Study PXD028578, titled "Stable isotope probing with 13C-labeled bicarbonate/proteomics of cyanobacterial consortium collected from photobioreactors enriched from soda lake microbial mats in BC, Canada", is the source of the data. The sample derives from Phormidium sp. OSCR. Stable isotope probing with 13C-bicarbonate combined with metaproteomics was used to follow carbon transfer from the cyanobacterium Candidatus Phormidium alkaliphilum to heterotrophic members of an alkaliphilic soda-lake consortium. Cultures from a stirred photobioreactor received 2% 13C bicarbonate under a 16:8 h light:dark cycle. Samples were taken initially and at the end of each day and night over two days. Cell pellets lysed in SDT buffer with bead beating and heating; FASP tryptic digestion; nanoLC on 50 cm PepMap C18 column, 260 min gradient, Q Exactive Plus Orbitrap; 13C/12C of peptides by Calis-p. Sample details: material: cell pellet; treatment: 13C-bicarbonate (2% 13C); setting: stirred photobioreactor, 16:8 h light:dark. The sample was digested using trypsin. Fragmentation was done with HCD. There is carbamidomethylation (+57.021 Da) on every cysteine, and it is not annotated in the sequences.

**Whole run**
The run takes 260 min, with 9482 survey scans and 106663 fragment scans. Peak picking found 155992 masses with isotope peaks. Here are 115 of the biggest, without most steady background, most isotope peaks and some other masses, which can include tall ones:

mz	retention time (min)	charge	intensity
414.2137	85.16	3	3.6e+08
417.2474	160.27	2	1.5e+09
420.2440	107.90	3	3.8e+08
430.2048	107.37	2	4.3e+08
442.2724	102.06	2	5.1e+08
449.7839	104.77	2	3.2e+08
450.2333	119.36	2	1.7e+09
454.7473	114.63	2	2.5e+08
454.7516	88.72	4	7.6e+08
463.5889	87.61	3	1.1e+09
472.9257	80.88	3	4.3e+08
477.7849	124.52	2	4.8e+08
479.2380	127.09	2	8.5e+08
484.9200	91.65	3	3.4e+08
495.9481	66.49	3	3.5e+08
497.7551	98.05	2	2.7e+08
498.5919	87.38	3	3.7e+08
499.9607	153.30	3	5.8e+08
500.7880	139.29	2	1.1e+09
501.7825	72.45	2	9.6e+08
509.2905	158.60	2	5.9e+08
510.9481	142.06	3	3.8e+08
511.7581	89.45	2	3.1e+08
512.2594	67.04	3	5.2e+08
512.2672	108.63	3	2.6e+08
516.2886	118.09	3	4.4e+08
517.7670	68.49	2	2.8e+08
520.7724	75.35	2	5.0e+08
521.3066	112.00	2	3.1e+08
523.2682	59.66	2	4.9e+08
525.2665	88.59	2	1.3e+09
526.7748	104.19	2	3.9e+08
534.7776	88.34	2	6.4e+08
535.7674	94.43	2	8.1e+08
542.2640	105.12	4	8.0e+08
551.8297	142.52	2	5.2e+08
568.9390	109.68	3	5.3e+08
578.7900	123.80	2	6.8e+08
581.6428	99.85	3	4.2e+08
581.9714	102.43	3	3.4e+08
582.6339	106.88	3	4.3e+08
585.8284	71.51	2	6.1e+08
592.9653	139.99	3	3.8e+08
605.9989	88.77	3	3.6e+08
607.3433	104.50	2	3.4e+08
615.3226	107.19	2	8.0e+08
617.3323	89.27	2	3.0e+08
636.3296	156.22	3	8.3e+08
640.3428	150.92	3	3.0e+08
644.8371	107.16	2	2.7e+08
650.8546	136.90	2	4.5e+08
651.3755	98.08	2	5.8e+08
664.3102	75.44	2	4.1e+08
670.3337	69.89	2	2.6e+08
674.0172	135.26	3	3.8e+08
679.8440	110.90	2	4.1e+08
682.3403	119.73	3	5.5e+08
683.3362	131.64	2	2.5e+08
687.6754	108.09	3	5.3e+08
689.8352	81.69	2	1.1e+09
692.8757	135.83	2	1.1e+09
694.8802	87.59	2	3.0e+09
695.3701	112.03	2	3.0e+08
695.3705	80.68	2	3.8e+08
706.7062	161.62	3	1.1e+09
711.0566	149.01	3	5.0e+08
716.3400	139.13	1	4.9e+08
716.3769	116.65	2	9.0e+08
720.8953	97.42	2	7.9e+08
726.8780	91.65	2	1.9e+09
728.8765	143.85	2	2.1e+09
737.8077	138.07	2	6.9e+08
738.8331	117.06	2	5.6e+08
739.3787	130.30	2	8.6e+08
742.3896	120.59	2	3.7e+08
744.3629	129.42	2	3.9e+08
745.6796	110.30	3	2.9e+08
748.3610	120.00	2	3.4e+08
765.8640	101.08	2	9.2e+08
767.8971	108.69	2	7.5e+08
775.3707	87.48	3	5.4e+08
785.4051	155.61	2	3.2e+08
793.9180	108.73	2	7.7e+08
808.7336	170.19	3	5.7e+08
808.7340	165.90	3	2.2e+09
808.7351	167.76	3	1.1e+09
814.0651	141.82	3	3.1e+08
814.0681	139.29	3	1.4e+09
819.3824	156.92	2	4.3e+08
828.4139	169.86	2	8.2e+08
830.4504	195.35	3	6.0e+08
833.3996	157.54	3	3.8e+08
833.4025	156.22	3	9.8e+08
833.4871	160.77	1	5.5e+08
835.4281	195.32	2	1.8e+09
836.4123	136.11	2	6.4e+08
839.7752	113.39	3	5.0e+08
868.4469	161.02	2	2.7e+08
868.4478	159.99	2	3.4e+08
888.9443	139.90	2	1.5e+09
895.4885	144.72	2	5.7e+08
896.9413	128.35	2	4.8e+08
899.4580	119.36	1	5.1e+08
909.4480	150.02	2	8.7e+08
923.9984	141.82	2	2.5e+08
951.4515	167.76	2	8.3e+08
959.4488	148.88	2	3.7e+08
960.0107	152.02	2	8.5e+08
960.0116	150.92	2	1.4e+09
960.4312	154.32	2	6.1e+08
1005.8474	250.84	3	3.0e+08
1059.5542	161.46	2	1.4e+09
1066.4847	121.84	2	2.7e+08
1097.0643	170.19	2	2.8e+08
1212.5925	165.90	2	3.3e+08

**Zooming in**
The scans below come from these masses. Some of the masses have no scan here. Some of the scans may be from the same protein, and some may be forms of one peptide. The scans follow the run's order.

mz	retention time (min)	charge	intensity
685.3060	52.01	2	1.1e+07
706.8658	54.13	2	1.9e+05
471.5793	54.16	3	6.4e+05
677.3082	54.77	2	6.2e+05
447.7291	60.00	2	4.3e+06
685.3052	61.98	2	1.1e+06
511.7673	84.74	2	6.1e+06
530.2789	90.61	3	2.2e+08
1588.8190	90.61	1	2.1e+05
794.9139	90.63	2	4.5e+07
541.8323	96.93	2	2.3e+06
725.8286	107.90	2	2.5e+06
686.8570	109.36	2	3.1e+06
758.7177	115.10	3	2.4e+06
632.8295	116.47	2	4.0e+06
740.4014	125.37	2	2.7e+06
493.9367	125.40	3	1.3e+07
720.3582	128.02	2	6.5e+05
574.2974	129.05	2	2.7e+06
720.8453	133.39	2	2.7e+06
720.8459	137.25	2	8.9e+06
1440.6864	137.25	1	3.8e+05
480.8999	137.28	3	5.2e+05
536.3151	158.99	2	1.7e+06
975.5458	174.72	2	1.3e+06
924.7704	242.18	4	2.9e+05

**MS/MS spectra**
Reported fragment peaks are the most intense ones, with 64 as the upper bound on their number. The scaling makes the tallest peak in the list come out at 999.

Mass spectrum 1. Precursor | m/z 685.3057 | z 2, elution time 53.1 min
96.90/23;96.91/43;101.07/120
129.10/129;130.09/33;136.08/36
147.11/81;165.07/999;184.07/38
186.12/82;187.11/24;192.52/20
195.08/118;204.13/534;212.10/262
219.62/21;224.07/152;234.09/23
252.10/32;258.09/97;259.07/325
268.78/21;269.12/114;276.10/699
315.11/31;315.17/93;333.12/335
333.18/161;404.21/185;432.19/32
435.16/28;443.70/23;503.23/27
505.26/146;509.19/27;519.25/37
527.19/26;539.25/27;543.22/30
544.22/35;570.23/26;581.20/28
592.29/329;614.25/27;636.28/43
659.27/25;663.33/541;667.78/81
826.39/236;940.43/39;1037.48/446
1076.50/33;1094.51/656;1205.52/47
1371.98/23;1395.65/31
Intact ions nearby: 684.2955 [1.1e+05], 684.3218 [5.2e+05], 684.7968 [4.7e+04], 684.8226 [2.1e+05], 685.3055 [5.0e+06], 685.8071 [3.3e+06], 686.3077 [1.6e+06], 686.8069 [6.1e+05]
First choice: M(+15.99)QGPNYASTAEGK (99%)
Explained peaks: 101.07 imm Q, 129.10 y(1)-18, 130.09 y(1)-17, 136.08 imm Y, 147.11 y(1), 186.12 y(2)-18, 187.11 y(2)-17, 204.13 y(2), 212.10 b(2)-64, 258.09 b(2)-18, 259.07 b(2)-17, 269.12 b(3)-64, 276.10 b(2), 315.11 b(3)-18, 315.17 y(3)-18, 333.12 b(3), 333.18 y(3), 404.21 y(4), 432.19 int. GPNY, 505.26 y(5), 519.25 y(10)^2, 527.19 b(5)-17, 539.25 y(11)-17^2, 544.22 b(5), 592.29 y(6), 663.33 y(7), 826.39 y(8), 1037.48 y(10), 1076.50 y(11)-18, 1094.51 y(11)

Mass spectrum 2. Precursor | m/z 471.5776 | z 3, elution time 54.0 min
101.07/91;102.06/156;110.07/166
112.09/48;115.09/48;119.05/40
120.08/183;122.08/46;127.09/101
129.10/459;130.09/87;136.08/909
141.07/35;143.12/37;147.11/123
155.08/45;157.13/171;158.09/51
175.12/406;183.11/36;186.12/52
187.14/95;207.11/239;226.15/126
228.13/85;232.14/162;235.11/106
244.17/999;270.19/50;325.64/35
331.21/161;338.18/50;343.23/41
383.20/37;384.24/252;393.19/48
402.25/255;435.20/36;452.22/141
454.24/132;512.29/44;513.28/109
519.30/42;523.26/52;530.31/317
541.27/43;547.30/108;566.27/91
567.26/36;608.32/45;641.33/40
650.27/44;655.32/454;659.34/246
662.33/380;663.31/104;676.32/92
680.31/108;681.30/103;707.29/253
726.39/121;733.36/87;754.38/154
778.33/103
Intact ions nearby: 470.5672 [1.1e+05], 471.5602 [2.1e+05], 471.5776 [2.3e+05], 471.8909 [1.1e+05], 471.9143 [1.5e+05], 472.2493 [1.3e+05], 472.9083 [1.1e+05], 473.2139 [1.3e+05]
First choice: REPASNVEQAVGR (99%)
Explained peaks: 101.07 imm Q, 102.06 imm E, 112.09 imm R-17, 158.09 y(1)-17, 175.12 y(1), 228.13 int. AVG, 232.14 y(2), 331.21 y(3), 383.20 b(3), 384.24 y(4)-18, 402.25 y(4), 454.24 b(4), 513.28 y(5)-17, 523.26 b(5)-18, 530.31 y(5), 541.27 b(5), 641.33 y(6)-18, 655.32 b(6), 659.34 y(6), 726.39 a(7), 754.38 b(7)

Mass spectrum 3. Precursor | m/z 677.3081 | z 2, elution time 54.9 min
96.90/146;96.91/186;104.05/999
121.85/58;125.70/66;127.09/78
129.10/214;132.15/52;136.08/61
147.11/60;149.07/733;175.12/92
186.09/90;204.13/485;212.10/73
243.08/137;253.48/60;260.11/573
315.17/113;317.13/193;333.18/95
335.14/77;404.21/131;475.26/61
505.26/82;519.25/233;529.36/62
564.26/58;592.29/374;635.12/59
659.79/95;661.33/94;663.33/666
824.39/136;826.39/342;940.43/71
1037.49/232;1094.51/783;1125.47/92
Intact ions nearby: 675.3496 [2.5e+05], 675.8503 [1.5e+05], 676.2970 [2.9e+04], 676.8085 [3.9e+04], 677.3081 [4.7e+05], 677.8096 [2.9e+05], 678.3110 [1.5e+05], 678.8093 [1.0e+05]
Relative to scan 1, the neutral mass is about 16.00 Da lighter. Recurring here: scan 1's y(4), y(5), y(6), y(7), y(8), y(10), y(10)^2 and y(11). Shifted by that mass: scan 1's b(2) to 260.11, b(3) to 317.13.
First choice: MQGPNYASTAEGK (99%)
Explained peaks: 104.05 imm M, 129.10 y(1)-18, 136.08 imm Y, 147.11 y(1), 186.09 int. QG, 204.13 y(2), 212.10 int. PN, 243.08 b(2)-17, 260.11 b(2), 315.17 y(3)-18, 317.13 b(3), 333.18 y(3), 404.21 y(4), 505.26 y(5), 519.25 y(10)^2, 592.29 y(6), 663.33 y(7), 826.39 y(8), 940.43 y(9), 1037.49 y(10), 1094.51 y(11)

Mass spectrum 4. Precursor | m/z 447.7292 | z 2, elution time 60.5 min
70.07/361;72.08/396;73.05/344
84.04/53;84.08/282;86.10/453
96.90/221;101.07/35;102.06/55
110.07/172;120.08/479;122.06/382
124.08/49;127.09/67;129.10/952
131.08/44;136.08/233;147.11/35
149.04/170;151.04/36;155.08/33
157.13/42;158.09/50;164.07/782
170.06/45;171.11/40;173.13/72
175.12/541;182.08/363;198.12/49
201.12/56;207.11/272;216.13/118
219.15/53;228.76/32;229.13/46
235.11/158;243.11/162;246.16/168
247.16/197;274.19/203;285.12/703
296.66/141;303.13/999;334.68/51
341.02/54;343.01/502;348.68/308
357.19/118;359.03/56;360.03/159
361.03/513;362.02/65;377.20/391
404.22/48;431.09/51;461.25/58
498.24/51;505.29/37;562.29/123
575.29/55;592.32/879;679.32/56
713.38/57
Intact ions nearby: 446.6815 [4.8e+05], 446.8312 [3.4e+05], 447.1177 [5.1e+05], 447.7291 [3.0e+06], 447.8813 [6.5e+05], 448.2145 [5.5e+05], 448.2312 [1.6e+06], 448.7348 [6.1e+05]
First choice: unknown

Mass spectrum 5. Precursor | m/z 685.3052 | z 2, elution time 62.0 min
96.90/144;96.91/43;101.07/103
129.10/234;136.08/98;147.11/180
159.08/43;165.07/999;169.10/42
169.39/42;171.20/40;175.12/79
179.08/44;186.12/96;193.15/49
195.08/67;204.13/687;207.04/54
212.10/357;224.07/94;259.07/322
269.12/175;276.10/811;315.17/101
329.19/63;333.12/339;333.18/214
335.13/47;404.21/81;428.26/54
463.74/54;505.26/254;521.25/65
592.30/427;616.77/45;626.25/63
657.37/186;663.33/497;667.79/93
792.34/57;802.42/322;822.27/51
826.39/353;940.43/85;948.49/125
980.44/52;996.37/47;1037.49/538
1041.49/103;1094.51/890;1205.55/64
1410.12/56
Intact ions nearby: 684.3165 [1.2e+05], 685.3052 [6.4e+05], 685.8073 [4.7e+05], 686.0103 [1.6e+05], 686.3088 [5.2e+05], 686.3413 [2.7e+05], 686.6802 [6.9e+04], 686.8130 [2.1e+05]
Same precursor as scan 1, but 9 min later. The peaks in common include scan 1's y(3), y(4), y(5), y(6), y(7), y(8), y(10) and y(11).
First choice: M(+15.99)QGPNYASTAEGK (99%)
Explained peaks: 101.07 imm Q, 129.10 y(1)-18, 136.08 imm Y, 147.11 y(1), 159.08 int. AS, 186.12 y(2)-18, 204.13 y(2), 212.10 b(2)-64, 259.07 b(2)-17, 269.12 b(3)-64, 276.10 b(2), 315.17 y(3)-18, 333.12 b(3), 333.18 y(3), 404.21 y(4), 505.26 y(5), 592.30 y(6), 663.33 y(7), 826.39 y(8), 940.43 y(9), 1037.49 y(10), 1094.51 y(11), 1205.55 y(12)-17

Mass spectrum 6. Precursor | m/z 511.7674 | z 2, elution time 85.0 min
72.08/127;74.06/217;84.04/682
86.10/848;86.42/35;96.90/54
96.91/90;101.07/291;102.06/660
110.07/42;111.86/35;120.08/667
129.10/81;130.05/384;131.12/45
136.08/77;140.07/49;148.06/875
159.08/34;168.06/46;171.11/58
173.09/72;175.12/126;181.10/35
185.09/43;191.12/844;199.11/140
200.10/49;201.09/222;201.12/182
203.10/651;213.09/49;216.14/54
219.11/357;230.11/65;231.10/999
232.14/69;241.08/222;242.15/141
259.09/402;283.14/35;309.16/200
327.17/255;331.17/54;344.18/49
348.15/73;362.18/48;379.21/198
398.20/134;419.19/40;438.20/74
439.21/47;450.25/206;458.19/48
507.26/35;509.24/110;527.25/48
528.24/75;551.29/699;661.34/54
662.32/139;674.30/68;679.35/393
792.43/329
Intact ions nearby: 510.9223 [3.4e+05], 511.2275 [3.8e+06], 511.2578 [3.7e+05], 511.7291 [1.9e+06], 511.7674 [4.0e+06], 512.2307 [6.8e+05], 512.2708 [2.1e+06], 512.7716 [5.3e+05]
First choice: TEIQTAFGR (99%)
Explained peaks: 74.06 a(1), 84.04 imm E-18, 86.10 imm L/I, 101.07 imm Q, 102.06 imm E, 120.08 imm F, 173.09 int. TA, 175.12 y(1), 191.12 int. AF-28, 203.10 a(2), 213.09 b(2)-18, 219.11 int. AF, 230.11 int. QT, 231.10 b(2), 232.14 y(2), 242.15 int. IQ, 331.17 y(6)-18^2, 344.18 b(3), 362.18 y(3)-17, 379.21 y(3), 450.25 y(4), 551.29 y(5), 661.34 y(6)-18, 662.32 y(6)-17, 679.35 y(6), 792.43 y(7)

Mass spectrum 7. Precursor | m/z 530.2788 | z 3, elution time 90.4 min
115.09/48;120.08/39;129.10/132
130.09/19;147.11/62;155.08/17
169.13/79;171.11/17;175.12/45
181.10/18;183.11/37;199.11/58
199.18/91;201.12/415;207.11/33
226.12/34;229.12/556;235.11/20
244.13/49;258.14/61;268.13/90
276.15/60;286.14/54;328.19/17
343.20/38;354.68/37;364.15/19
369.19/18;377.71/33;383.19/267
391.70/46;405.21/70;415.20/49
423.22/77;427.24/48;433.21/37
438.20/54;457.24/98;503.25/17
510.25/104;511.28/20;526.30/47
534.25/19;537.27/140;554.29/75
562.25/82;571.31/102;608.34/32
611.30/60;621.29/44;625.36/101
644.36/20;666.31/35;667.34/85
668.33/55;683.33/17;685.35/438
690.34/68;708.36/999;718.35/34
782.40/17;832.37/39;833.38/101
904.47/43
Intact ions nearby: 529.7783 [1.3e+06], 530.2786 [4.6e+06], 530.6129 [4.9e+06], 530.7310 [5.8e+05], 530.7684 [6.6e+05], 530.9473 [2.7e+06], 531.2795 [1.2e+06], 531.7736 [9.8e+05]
First choice: VEVDKNPVPTSFEK (99%)
Explained peaks: 120.08 imm F, 129.10 y(1)-18, 130.09 y(1)-17, 147.11 y(1), 171.11 int. PT-28, 181.10 int. PT-18, 199.11 int. PT, 201.12 a(2), 207.11 int. SF-28, 229.12 b(2), 235.11 int. SF, 244.13 int. DK, 258.14 y(2)-18, 268.13 int. PTS-18, 276.15 y(2), 286.14 int. PTS, 328.19 b(3), 343.20 int. VDK, 354.68 y(6)^2, 364.15 int. SFE, 383.19 b(7)-17^2, 391.70 b(7)^2, 405.21 y(3)-18, 423.22 y(3), 433.21 int. PTSF, 457.24 int. VDKN, 510.25 y(4), 571.31 b(5), 611.30 y(5), 667.34 b(6)-18, 668.33 b(6)-17, 685.35 b(6), 690.34 y(6)-18, 708.36 y(6), 782.40 b(7), 904.47 y(8)

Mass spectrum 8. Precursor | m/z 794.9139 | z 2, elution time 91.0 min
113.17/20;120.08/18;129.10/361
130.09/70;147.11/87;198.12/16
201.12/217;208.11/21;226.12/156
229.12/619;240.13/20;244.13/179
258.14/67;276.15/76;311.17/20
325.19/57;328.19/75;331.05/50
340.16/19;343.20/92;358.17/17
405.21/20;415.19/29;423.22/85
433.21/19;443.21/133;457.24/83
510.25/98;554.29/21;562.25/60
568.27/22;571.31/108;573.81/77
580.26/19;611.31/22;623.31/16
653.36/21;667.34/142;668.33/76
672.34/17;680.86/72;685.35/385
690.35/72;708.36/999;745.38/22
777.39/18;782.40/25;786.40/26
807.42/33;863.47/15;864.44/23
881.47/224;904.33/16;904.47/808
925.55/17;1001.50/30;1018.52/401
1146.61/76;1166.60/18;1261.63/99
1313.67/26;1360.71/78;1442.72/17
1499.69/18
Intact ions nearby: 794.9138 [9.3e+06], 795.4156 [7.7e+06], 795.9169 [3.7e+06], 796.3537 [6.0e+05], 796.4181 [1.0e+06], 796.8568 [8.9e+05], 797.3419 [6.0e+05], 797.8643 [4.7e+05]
Same neutral mass as scan 7, at another charge. Shared peaks include that scan's b(7), y(1), y(2), y(3), y(4), y(5), y(6) and y(8).
First choice: VEVDKNPVPTSFEK (99%)
Explained peaks: 120.08 imm F, 129.10 y(1)-18, 130.09 y(1)-17, 147.11 y(1), 201.12 a(2), 229.12 b(2), 244.13 int. DK, 258.14 y(2)-18, 276.15 y(2), 311.17 int. NPV, 328.19 b(3), 343.20 int. VDK, 358.17 int. DKN, 405.21 y(3)-18, 423.22 y(3), 433.21 int. PTSF, 443.21 b(4), 457.24 int. VDKN, 510.25 y(4), 562.25 int. PTSFE, 571.31 b(5), 573.81 y(10)^2, 611.31 y(5), 667.34 b(6)-18, 672.34 y(12)-17^2, 680.86 y(12)^2, 685.35 b(6), 690.35 y(6)-18, 708.36 y(6), 745.38 y(13)^2, 782.40 b(7), 786.40 precursor-17^2, 807.42 y(7), 864.44 b(8)-17, 881.47 b(8), 904.47 y(8), 1001.50 y(9)-17, 1018.52 y(9), 1146.61 y(10), 1166.60 b(11), 1261.63 y(11), 1313.67 b(12), 1360.71 y(12), 1442.72 b(13)

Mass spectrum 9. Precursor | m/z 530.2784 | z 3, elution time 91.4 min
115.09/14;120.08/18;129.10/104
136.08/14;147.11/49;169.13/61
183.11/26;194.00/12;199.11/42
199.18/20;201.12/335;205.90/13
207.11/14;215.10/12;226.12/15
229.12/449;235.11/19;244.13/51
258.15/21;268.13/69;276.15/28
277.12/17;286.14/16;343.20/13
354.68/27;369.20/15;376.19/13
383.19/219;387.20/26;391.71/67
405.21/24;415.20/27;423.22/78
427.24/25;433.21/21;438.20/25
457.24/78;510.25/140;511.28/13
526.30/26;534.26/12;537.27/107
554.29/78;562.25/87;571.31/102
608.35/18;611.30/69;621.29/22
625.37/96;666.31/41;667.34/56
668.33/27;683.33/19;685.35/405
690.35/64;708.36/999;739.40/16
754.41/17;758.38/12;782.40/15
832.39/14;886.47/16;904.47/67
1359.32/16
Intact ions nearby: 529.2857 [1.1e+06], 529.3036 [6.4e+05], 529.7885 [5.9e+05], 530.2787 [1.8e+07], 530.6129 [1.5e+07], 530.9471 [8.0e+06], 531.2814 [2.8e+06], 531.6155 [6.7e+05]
Same neutral mass as scan 8, in a different charge state and at about the same time. The peaks in common include scan 8's b(7), y(1), y(2), y(3), y(4), y(5), y(6) and y(8).
First choice: VEVDKNPVPTSFEK (99%)
Explained peaks: 120.08 imm F, 129.10 y(1)-18, 147.11 y(1), 199.11 int. PT, 201.12 a(2), 207.11 int. SF-28, 215.10 int. VD, 229.12 b(2), 235.11 int. SF, 244.13 int. DK, 258.15 y(2)-18, 268.13 int. PTS-18, 276.15 y(2), 277.12 int. FE, 286.14 int. PTS, 343.20 int. VDK, 354.68 y(6)^2, 383.19 b(7)-17^2, 391.71 b(7)^2, 405.21 y(3)-18, 423.22 y(3), 433.21 int. PTSF, 457.24 int. VDKN, 510.25 y(4), 562.25 int. PTSFE, 571.31 b(5), 611.30 y(5), 667.34 b(6)-18, 685.35 b(6), 690.35 y(6)-18, 708.36 y(6), 754.41 a(7), 782.40 b(7), 886.47 y(8)-18, 904.47 y(8)

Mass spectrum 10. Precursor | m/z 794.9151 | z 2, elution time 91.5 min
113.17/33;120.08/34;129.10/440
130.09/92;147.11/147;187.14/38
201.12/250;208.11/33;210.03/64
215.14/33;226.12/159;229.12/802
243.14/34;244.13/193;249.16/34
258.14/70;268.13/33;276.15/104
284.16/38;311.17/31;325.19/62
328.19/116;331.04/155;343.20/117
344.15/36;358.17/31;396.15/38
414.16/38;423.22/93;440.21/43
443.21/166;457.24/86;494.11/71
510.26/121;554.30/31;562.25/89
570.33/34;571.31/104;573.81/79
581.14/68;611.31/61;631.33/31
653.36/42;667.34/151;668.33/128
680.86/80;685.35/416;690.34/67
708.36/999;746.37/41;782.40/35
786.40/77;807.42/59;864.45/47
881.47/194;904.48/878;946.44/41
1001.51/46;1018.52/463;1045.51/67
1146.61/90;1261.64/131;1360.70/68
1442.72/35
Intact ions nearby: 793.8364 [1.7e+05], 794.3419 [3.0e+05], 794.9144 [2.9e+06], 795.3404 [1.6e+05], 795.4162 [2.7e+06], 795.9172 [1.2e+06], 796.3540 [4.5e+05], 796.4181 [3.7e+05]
Same neutral mass as scan 7, in a different charge state. Shared peaks include scan 7's b(7), y(1), y(2), y(3), y(4), y(5), y(6) and y(8).
First choice: VEVDKNPVPTSFEK (99%)
Explained peaks: 120.08 imm F, 129.10 y(1)-18, 130.09 y(1)-17, 147.11 y(1), 201.12 a(2), 229.12 b(2), 243.14 int. KN, 244.13 int. DK, 258.14 y(2)-18, 276.15 y(2), 311.17 int. NPV, 328.19 b(3), 343.20 int. VDK, 344.15 int. EVD, 358.17 int. DKN, 423.22 y(3), 443.21 b(4), 457.24 int. VDKN, 510.26 y(4), 562.25 int. PTSFE, 571.31 b(5), 573.81 y(10)^2, 611.31 y(5), 631.33 y(11)^2, 667.34 b(6)-18, 668.33 b(6)-17, 680.86 y(12)^2, 685.35 b(6), 690.34 y(6)-18, 708.36 y(6), 782.40 b(7), 786.40 precursor-17^2, 807.42 y(7), 864.45 b(8)-17, 881.47 b(8), 904.48 y(8), 1018.52 y(9), 1146.61 y(10), 1261.64 y(11), 1360.70 y(12), 1442.72 b(13)

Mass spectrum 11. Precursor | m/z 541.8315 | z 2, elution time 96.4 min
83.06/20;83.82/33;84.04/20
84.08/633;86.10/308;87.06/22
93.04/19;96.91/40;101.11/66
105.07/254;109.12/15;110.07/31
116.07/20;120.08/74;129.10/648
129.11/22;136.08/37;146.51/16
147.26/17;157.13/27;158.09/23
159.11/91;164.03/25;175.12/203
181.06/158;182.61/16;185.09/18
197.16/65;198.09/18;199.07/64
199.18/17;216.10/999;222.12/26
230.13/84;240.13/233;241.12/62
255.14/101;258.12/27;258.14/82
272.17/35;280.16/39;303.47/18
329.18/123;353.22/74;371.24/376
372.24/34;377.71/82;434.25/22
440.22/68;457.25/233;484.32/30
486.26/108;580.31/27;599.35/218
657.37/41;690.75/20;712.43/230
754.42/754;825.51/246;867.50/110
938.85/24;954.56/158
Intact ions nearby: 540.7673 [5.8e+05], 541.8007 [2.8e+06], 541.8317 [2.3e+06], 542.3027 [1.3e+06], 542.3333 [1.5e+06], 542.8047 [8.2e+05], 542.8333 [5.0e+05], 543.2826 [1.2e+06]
First choice: KEIIIDVPR (99%)
Explained peaks: 84.04 imm E-18, 84.08 imm K-17, 86.10 imm L/I, 101.11 a(1), 129.11 imm R, 158.09 y(1)-17, 175.12 y(1), 240.13 b(2)-18, 241.12 b(2)-17, 255.14 y(2)-17, 258.14 b(2), 272.17 y(2), 353.22 b(3)-18, 371.24 y(3), 484.32 b(4), 486.26 y(4), 599.35 y(5), 712.43 b(6), 825.51 y(7), 954.56 y(8)

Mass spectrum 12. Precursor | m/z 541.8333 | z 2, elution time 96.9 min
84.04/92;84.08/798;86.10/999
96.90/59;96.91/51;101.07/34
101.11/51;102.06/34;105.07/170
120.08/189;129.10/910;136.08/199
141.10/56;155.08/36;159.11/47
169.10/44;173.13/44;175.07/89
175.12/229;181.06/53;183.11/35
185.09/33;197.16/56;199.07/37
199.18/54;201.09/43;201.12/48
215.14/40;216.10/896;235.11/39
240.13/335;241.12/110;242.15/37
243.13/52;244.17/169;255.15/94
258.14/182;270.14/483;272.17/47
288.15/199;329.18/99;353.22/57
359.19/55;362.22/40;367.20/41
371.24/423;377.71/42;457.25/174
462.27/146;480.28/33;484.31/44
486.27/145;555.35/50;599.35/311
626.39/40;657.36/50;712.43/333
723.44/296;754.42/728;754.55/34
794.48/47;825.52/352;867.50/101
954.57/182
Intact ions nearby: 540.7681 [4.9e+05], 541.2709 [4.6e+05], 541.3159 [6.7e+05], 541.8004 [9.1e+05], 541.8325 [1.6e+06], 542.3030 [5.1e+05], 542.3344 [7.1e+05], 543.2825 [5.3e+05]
Same precursor as scan 11. Recurring here: scan 11's b(6), y(1), y(2), y(3), y(4), y(5), y(7) and y(8).
First choice: KEIIIDVPR (99%)
Explained peaks: 84.04 imm E-18, 84.08 imm K-17, 86.10 imm L/I, 101.11 a(1), 102.06 imm E, 175.12 y(1), 240.13 b(2)-18, 241.12 b(2)-17, 255.15 y(2)-17, 258.14 b(2), 272.17 y(2), 353.22 b(3)-18, 371.24 y(3), 484.31 b(4), 486.27 y(4), 599.35 y(5), 712.43 b(6), 825.52 y(7), 954.57 y(8)

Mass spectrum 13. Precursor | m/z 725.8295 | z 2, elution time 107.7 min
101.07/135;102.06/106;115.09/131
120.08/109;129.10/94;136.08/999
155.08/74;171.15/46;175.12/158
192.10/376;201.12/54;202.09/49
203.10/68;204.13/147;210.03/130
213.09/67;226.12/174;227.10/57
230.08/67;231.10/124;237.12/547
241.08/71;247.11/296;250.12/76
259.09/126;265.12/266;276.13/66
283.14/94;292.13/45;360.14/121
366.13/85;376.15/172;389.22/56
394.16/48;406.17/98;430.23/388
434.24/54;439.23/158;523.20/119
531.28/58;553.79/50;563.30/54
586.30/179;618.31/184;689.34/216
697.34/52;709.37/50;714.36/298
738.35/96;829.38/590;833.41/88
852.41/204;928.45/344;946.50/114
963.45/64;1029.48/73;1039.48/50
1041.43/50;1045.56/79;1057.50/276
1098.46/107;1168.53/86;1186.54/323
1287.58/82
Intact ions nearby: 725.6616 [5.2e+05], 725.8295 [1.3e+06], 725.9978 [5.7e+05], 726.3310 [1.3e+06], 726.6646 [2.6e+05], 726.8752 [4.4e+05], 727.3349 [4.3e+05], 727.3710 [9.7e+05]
First choice: YTEEVDQFRTY (99%)
Explained peaks: 101.07 imm Q, 102.06 imm E, 120.08 imm F, 136.08 imm Y, 203.10 int. TE-28, 213.09 int. TE-18, 231.10 int. TE, 237.12 a(2), 241.08 int. EE-18, 247.11 b(2)-18, 259.09 int. EE, 265.12 b(2), 276.13 int. QF, 360.14 int. TEE, 376.15 b(3)-18, 394.16 b(3), 439.23 y(3), 523.20 b(4), 586.30 y(4), 697.34 y(5)-17, 714.36 y(5), 829.38 y(6), 928.45 y(7), 1039.48 y(8)-18, 1057.50 y(8), 1168.53 b(9), 1186.54 y(9), 1287.58 y(10)

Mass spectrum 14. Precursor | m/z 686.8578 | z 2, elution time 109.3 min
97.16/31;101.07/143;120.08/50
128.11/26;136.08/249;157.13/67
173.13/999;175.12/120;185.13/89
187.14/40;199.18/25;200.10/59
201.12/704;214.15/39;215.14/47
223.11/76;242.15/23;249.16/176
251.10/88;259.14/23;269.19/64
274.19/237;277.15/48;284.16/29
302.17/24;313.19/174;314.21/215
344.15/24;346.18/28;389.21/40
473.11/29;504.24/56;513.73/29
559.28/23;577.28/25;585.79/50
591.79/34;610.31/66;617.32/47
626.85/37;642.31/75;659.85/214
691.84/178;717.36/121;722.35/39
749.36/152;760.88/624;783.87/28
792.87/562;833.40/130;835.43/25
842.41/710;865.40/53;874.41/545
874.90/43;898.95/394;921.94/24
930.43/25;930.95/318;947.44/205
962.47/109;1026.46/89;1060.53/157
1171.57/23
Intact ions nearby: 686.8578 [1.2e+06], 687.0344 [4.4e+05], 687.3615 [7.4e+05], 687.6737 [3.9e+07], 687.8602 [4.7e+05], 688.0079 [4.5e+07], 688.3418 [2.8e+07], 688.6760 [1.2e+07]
First choice: IAQLNDTIDDVR (99%)
Explained peaks: 101.07 imm Q, 157.13 a(2), 175.12 y(1), 185.13 b(2), 274.19 y(2), 313.19 b(3), 389.21 y(3), 504.24 y(4), 585.79 y(10)-18^2, 617.32 y(5), 833.40 y(7), 947.44 y(8), 1060.53 y(9)

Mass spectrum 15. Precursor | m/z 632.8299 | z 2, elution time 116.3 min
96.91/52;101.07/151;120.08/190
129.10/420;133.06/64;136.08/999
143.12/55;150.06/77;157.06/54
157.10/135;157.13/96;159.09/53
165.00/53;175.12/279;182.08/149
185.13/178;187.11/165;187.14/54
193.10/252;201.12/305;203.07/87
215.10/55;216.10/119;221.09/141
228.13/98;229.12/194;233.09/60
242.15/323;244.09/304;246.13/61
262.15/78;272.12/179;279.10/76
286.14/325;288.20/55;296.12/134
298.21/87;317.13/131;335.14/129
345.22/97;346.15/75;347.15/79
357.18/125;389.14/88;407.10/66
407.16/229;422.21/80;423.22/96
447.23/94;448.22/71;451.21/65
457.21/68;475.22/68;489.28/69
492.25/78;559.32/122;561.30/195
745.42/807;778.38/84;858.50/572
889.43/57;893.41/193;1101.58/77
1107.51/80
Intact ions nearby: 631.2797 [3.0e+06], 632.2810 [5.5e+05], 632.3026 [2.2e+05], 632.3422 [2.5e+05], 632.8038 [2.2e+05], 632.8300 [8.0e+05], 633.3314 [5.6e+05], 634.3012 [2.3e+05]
First choice: YN(+0.98)QILASEGIR (99%)
Explained peaks: 101.07 imm Q, 136.08 imm Y, 175.12 y(1), 279.10 b(2), 288.20 y(2), 298.21 int. ILA, 345.22 y(3), 357.18 int. N(+0.98)QI, 389.14 b(3)-18, 407.16 b(3), 561.30 y(5), 745.42 y(7), 858.50 y(8)

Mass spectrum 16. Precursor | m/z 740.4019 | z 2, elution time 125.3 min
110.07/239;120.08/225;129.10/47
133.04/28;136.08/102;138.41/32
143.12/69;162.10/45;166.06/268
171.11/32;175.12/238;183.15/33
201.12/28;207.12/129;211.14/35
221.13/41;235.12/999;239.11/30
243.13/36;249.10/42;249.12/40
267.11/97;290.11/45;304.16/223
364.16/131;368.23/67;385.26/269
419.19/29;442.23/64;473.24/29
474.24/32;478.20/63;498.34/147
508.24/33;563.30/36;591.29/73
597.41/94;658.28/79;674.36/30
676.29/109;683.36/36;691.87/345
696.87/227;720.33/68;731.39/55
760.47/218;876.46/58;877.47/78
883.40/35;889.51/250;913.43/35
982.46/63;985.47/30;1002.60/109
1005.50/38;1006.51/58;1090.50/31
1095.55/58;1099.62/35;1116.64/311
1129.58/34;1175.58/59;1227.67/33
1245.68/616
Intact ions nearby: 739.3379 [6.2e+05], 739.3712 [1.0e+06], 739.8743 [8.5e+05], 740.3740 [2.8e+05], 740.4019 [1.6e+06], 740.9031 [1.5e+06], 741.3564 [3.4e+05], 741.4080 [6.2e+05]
First choice: PHENLEYVLPIR (99%)
Explained peaks: 110.07 imm H, 136.08 imm Y, 175.12 y(1), 183.15 int. LP-28, 207.12 a(2), 211.14 int. LP, 235.12 b(2), 239.11 int. HE-28, 243.13 int. LE, 267.11 int. HE, 364.16 b(3), 368.23 y(3)-17, 385.26 y(3), 478.20 b(4), 498.34 y(4), 563.30 a(5), 591.29 b(5), 597.41 y(5), 683.36 y(11)-17^2, 691.87 y(11)^2, 720.33 b(6), 731.39 precursor-18^2, 760.47 y(6), 883.40 b(7), 889.51 y(7), 982.46 b(8), 1002.60 y(8), 1095.55 b(9), 1099.62 y(9)-17, 1116.64 y(9), 1175.58 b(10)-17, 1227.67 y(10)-18, 1245.68 y(10)

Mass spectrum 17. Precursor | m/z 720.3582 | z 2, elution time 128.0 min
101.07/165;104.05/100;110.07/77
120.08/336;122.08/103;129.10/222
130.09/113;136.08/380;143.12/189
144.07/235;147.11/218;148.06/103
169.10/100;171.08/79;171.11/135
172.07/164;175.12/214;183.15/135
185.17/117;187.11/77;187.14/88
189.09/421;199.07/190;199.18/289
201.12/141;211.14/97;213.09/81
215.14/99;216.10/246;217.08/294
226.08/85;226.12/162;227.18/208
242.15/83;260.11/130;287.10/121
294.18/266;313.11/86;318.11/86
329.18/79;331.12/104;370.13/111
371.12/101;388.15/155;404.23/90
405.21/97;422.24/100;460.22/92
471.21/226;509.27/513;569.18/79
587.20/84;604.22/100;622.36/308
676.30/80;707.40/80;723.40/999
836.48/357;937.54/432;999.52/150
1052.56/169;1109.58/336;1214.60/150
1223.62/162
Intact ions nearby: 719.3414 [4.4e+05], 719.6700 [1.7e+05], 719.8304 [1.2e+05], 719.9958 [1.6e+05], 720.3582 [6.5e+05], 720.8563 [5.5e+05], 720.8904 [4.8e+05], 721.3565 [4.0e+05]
First choice: DTNGDTITLSQFK (90%)
Explained peaks: 101.07 imm Q, 120.08 imm F, 129.10 y(1)-18, 130.09 y(1)-17, 147.11 y(1), 172.07 int. NG, 187.14 int. TI-28, 189.09 a(2), 199.07 b(2)-18, 201.12 int. LS, 215.14 int. TI, 216.10 int. TN, 217.08 b(2), 287.10 int. NGD, 294.18 y(2), 313.11 b(3)-18, 329.18 int. LSQ, 331.12 b(3), 370.13 b(4)-18, 371.12 b(4)-17, 388.15 b(4), 404.23 y(3)-18, 405.21 y(3)-17, 422.24 y(3), 509.27 y(4), 587.20 b(6)-17, 604.22 b(6), 622.36 y(5), 723.40 y(6), 836.48 y(7), 937.54 y(8), 1052.56 y(9), 1109.58 y(10), 1223.62 y(11)

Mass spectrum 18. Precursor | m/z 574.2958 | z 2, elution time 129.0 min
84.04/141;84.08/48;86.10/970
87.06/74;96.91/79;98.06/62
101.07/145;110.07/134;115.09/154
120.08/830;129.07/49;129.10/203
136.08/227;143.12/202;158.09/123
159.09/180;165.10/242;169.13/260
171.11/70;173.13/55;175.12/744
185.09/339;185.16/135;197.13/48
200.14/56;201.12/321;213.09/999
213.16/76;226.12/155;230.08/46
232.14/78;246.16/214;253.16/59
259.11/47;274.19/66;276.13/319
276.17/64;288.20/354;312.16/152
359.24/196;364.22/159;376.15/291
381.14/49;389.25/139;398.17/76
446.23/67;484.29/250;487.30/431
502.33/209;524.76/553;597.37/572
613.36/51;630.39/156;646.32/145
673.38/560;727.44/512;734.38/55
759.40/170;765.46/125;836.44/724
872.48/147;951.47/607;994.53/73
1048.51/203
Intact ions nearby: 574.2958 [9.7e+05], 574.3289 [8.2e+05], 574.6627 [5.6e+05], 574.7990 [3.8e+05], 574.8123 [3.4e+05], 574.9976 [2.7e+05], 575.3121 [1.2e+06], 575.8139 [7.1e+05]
First choice: VPDYWQAIR (99%)
Explained peaks: 84.04 imm Q-17, 86.10 imm L/I, 101.07 imm Q, 136.08 imm Y, 158.09 y(1)-17, 159.09 imm W, 169.13 a(2), 175.12 y(1), 185.09 int. PD-28, 197.13 b(2), 213.09 int. PD, 288.20 y(2), 312.16 b(3), 359.24 y(3), 376.15 int. PDY, 487.30 y(4), 524.76 y(8)^2, 673.38 y(5), 836.44 y(6), 951.47 y(7), 1048.51 y(8)

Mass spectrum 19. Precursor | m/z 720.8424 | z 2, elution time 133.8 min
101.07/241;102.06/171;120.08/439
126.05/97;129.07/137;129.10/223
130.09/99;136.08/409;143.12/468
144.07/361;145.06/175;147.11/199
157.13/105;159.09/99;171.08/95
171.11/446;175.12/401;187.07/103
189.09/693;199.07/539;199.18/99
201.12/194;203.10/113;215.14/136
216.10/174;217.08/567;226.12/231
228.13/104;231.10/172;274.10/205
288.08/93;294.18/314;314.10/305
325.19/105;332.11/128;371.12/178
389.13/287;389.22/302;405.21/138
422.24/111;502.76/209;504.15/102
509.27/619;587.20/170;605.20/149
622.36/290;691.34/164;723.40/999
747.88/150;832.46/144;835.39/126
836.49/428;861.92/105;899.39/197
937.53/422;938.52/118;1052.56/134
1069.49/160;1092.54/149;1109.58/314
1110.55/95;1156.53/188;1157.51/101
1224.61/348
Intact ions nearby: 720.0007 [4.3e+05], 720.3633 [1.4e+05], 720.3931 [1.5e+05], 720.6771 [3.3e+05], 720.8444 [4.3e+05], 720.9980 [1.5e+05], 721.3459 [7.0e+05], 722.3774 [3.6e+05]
Relative to scan 17, the neutral mass is about 0.97 Da heavier. The peaks in common include that scan's y(3), y(4), y(5), y(6), y(7), y(8), y(9) and y(10). Moved by the same mass: scan 17's y(11) to 1224.61.
First choice: DTN(+0.98)GDTITLSQFK (90%)
Explained peaks: 101.07 imm Q, 120.08 imm F, 129.10 y(1)-18, 130.09 y(1)-17, 147.11 y(1), 189.09 a(2), 199.07 b(2)-18, 201.12 int. LS, 215.14 int. TI, 216.10 int. SQ, 217.08 b(2), 274.10 int. TN(+0.98)G, 288.08 int. N(+0.98)GD, 294.18 y(2), 314.10 b(3)-18, 332.11 b(3), 371.12 b(4)-18, 389.13 b(4), 405.21 y(3)-17, 422.24 y(3), 504.15 b(5), 509.27 y(4), 587.20 b(6)-18, 605.20 b(6), 622.36 y(5), 723.40 y(6), 836.49 y(7), 937.53 y(8), 1052.56 y(9), 1092.54 y(10)-17, 1109.58 y(10), 1224.61 y(11)

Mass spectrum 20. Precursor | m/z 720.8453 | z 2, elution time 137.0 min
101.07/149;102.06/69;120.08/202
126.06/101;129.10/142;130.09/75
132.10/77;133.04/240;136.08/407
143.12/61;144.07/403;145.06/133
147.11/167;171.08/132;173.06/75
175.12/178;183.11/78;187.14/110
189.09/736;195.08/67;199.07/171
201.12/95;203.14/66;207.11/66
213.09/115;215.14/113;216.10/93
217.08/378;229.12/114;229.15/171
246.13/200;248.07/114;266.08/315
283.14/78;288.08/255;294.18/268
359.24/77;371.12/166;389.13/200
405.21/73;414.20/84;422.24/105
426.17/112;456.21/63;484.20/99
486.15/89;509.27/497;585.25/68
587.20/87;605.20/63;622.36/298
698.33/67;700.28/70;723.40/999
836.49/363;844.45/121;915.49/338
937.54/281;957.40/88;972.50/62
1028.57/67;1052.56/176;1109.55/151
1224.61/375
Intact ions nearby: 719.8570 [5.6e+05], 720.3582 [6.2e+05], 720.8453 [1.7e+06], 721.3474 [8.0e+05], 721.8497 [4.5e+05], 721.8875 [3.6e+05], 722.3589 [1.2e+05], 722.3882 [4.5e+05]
Same precursor as scan 19, but 3 min later. Shared peaks include that scan's y(3), y(4), y(5), y(6), y(7), y(8), y(9) and y(11).
First choice: DTN(+0.98)GDTITLSQFK (98%)
Explained peaks: 101.07 imm Q, 120.08 imm F, 129.10 y(1)-18, 130.09 y(1)-17, 145.06 int. N(+0.98)G-28, 147.11 y(1), 173.06 int. N(+0.98)G, 183.11 int. LS-18, 187.14 int. TI-28, 189.09 a(2), 199.07 b(2)-18, 201.12 int. LS, 215.14 int. TI, 216.10 int. SQ, 217.08 b(2), 288.08 int. N(+0.98)GD, 294.18 y(2), 371.12 b(4)-18, 389.13 b(4), 405.21 y(3)-17, 422.24 y(3), 486.15 b(5)-18, 509.27 y(4), 587.20 b(6)-18, 605.20 b(6), 622.36 y(5), 700.28 b(7)-18, 723.40 y(6), 836.49 y(7), 937.54 y(8), 1052.56 y(9), 1224.61 y(11)

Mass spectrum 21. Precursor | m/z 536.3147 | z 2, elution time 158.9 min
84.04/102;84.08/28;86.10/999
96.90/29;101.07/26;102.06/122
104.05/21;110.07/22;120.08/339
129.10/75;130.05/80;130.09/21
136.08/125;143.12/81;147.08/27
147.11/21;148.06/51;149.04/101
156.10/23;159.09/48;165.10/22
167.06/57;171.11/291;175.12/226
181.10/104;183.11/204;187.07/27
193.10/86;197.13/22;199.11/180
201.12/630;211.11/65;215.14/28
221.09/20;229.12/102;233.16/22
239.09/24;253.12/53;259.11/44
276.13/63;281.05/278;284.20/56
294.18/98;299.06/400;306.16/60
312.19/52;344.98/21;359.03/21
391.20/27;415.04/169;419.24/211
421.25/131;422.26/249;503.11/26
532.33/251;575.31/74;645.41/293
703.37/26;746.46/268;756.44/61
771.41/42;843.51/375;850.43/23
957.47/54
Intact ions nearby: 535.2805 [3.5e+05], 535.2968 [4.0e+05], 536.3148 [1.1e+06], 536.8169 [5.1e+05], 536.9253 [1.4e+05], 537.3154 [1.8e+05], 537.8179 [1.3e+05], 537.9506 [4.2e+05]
First choice: EVPTLLLMR (99%)
Explained peaks: 84.04 imm E-18, 86.10 imm L/I, 102.06 a(1), 104.05 imm M, 171.11 int. PT-28, 175.12 y(1), 181.10 int. PT-18, 197.13 int. VP, 199.11 int. PT, 201.12 a(2), 211.11 b(2)-18, 215.14 int. TL, 229.12 b(2), 294.18 int. PTL-18, 306.16 y(2), 312.19 int. PTL, 419.24 y(3), 422.26 y(7)^2, 532.33 y(4), 645.41 y(5), 746.46 y(6), 843.51 y(7)

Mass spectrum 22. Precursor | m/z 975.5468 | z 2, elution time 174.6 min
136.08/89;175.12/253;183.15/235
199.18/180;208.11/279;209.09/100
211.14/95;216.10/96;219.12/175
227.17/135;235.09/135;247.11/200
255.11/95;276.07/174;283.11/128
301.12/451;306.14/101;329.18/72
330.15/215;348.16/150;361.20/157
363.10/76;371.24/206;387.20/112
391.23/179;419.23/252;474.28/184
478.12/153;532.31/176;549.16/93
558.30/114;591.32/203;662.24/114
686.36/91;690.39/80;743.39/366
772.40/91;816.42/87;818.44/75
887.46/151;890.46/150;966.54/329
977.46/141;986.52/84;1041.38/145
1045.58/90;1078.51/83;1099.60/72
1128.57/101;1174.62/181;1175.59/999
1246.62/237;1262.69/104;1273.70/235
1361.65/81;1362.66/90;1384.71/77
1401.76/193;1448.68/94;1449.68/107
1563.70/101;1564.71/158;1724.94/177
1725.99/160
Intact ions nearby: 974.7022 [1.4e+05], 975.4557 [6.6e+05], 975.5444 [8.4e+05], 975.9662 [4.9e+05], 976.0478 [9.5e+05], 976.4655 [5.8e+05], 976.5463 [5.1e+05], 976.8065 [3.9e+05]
First choice: QPPLLQVENLQVGYPVR (99%)
Explained peaks: 136.08 imm Y, 175.12 y(1), 208.11 b(2)-18, 209.09 b(2)-17, 306.14 b(3)-17, 371.24 y(3), 419.23 b(4)-17, 532.31 b(5)-17, 591.32 y(5), 690.39 y(6), 818.44 y(7), 966.54 precursor-18^2, 1045.58 y(9), 1174.62 y(10), 1273.70 y(11), 1384.71 y(12)-17, 1401.76 y(12), 1724.94 y(15)

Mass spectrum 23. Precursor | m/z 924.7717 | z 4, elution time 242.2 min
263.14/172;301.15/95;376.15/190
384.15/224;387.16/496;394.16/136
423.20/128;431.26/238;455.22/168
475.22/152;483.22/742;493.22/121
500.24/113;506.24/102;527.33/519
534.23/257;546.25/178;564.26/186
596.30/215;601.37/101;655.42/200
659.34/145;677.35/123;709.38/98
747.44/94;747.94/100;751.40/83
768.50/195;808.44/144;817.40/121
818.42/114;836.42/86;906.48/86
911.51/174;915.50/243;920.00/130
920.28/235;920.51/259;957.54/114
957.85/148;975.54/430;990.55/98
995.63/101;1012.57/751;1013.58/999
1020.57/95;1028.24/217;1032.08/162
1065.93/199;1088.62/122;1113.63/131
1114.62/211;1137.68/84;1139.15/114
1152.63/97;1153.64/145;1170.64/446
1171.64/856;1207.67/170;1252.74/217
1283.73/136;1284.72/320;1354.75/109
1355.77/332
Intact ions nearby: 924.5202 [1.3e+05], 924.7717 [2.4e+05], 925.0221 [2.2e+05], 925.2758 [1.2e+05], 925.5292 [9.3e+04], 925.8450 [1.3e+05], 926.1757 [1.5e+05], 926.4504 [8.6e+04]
First choice: QASNVILVIDEVHTLIGAGAAEGAIDAANILKPALAR isolated at M+1 (90%)
Explained peaks: 301.15 int. SNV, 384.15 b(4)-17, 483.22 b(5)-17, 500.24 b(5), 527.33 y(5), 596.30 b(6)-17, 655.42 y(6), 709.38 b(7)-17, 747.44 y(15)^2, 747.94 y(15)^2 isotope, 751.40 b(14)-18^2, 768.50 y(7), 808.44 b(15)-17^2, 911.51 y(19)^2, 920.00 precursor-18^4, 957.54 y(29)^3, 975.54 y(21)^2, 990.55 y(30)^3, 995.63 y(9), 1028.24 y(31)^3, 1032.08 y(22)^2, 1065.93 y(32)^3, 1088.62 y(23)^2, 1139.15 y(24)^2, 1207.67 y(25)^2, 1252.74 y(12)

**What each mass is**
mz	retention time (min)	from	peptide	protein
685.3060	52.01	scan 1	M(+15.99)QGPNYASTAEGK	-
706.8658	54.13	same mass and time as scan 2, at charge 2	REPASNVEQAVGR	-
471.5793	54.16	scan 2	REPASNVEQAVGR	-
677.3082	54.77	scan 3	MQGPNYASTAEGK	-
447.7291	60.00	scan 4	unknown	-
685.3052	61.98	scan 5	M(+15.99)QGPNYASTAEGK	-
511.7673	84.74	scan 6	TEIQTAFGR	-
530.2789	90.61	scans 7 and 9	VEVDKNPVPTSFEK	-
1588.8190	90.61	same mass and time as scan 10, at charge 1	VEVDKNPVPTSFEK	-
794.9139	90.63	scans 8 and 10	VEVDKNPVPTSFEK	-
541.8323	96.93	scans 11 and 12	KEIIIDVPR	-
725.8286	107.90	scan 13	YTEEVDQFRTY	-
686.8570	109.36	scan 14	IAQLNDTIDDVR	-
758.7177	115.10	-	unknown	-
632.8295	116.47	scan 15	YN(+0.98)QILASEGIR	-
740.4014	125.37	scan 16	PHENLEYVLPIR	-
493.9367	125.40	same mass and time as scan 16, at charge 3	PHENLEYVLPIR	-
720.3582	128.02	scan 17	DTNGDTITLSQFK	-
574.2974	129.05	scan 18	VPDYWQAIR	-
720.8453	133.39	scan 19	DTN(+0.98)GDTITLSQFK	-
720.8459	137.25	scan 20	DTN(+0.98)GDTITLSQFK	-
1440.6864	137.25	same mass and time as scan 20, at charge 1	DTN(+0.98)GDTITLSQFK	-
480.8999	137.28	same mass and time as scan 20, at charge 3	DTN(+0.98)GDTITLSQFK	-
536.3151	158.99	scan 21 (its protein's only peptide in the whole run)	EVPTLLLMR	SAM-dependent methyltransferase (A0A1U7IXV8) (rests on one peptide)
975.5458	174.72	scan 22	QPPLLQVENLQVGYPVR	-
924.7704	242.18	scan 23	QASNVILVIDEVHTLIGAGAAEGAIDAANILKPALAR isolated at M+1	-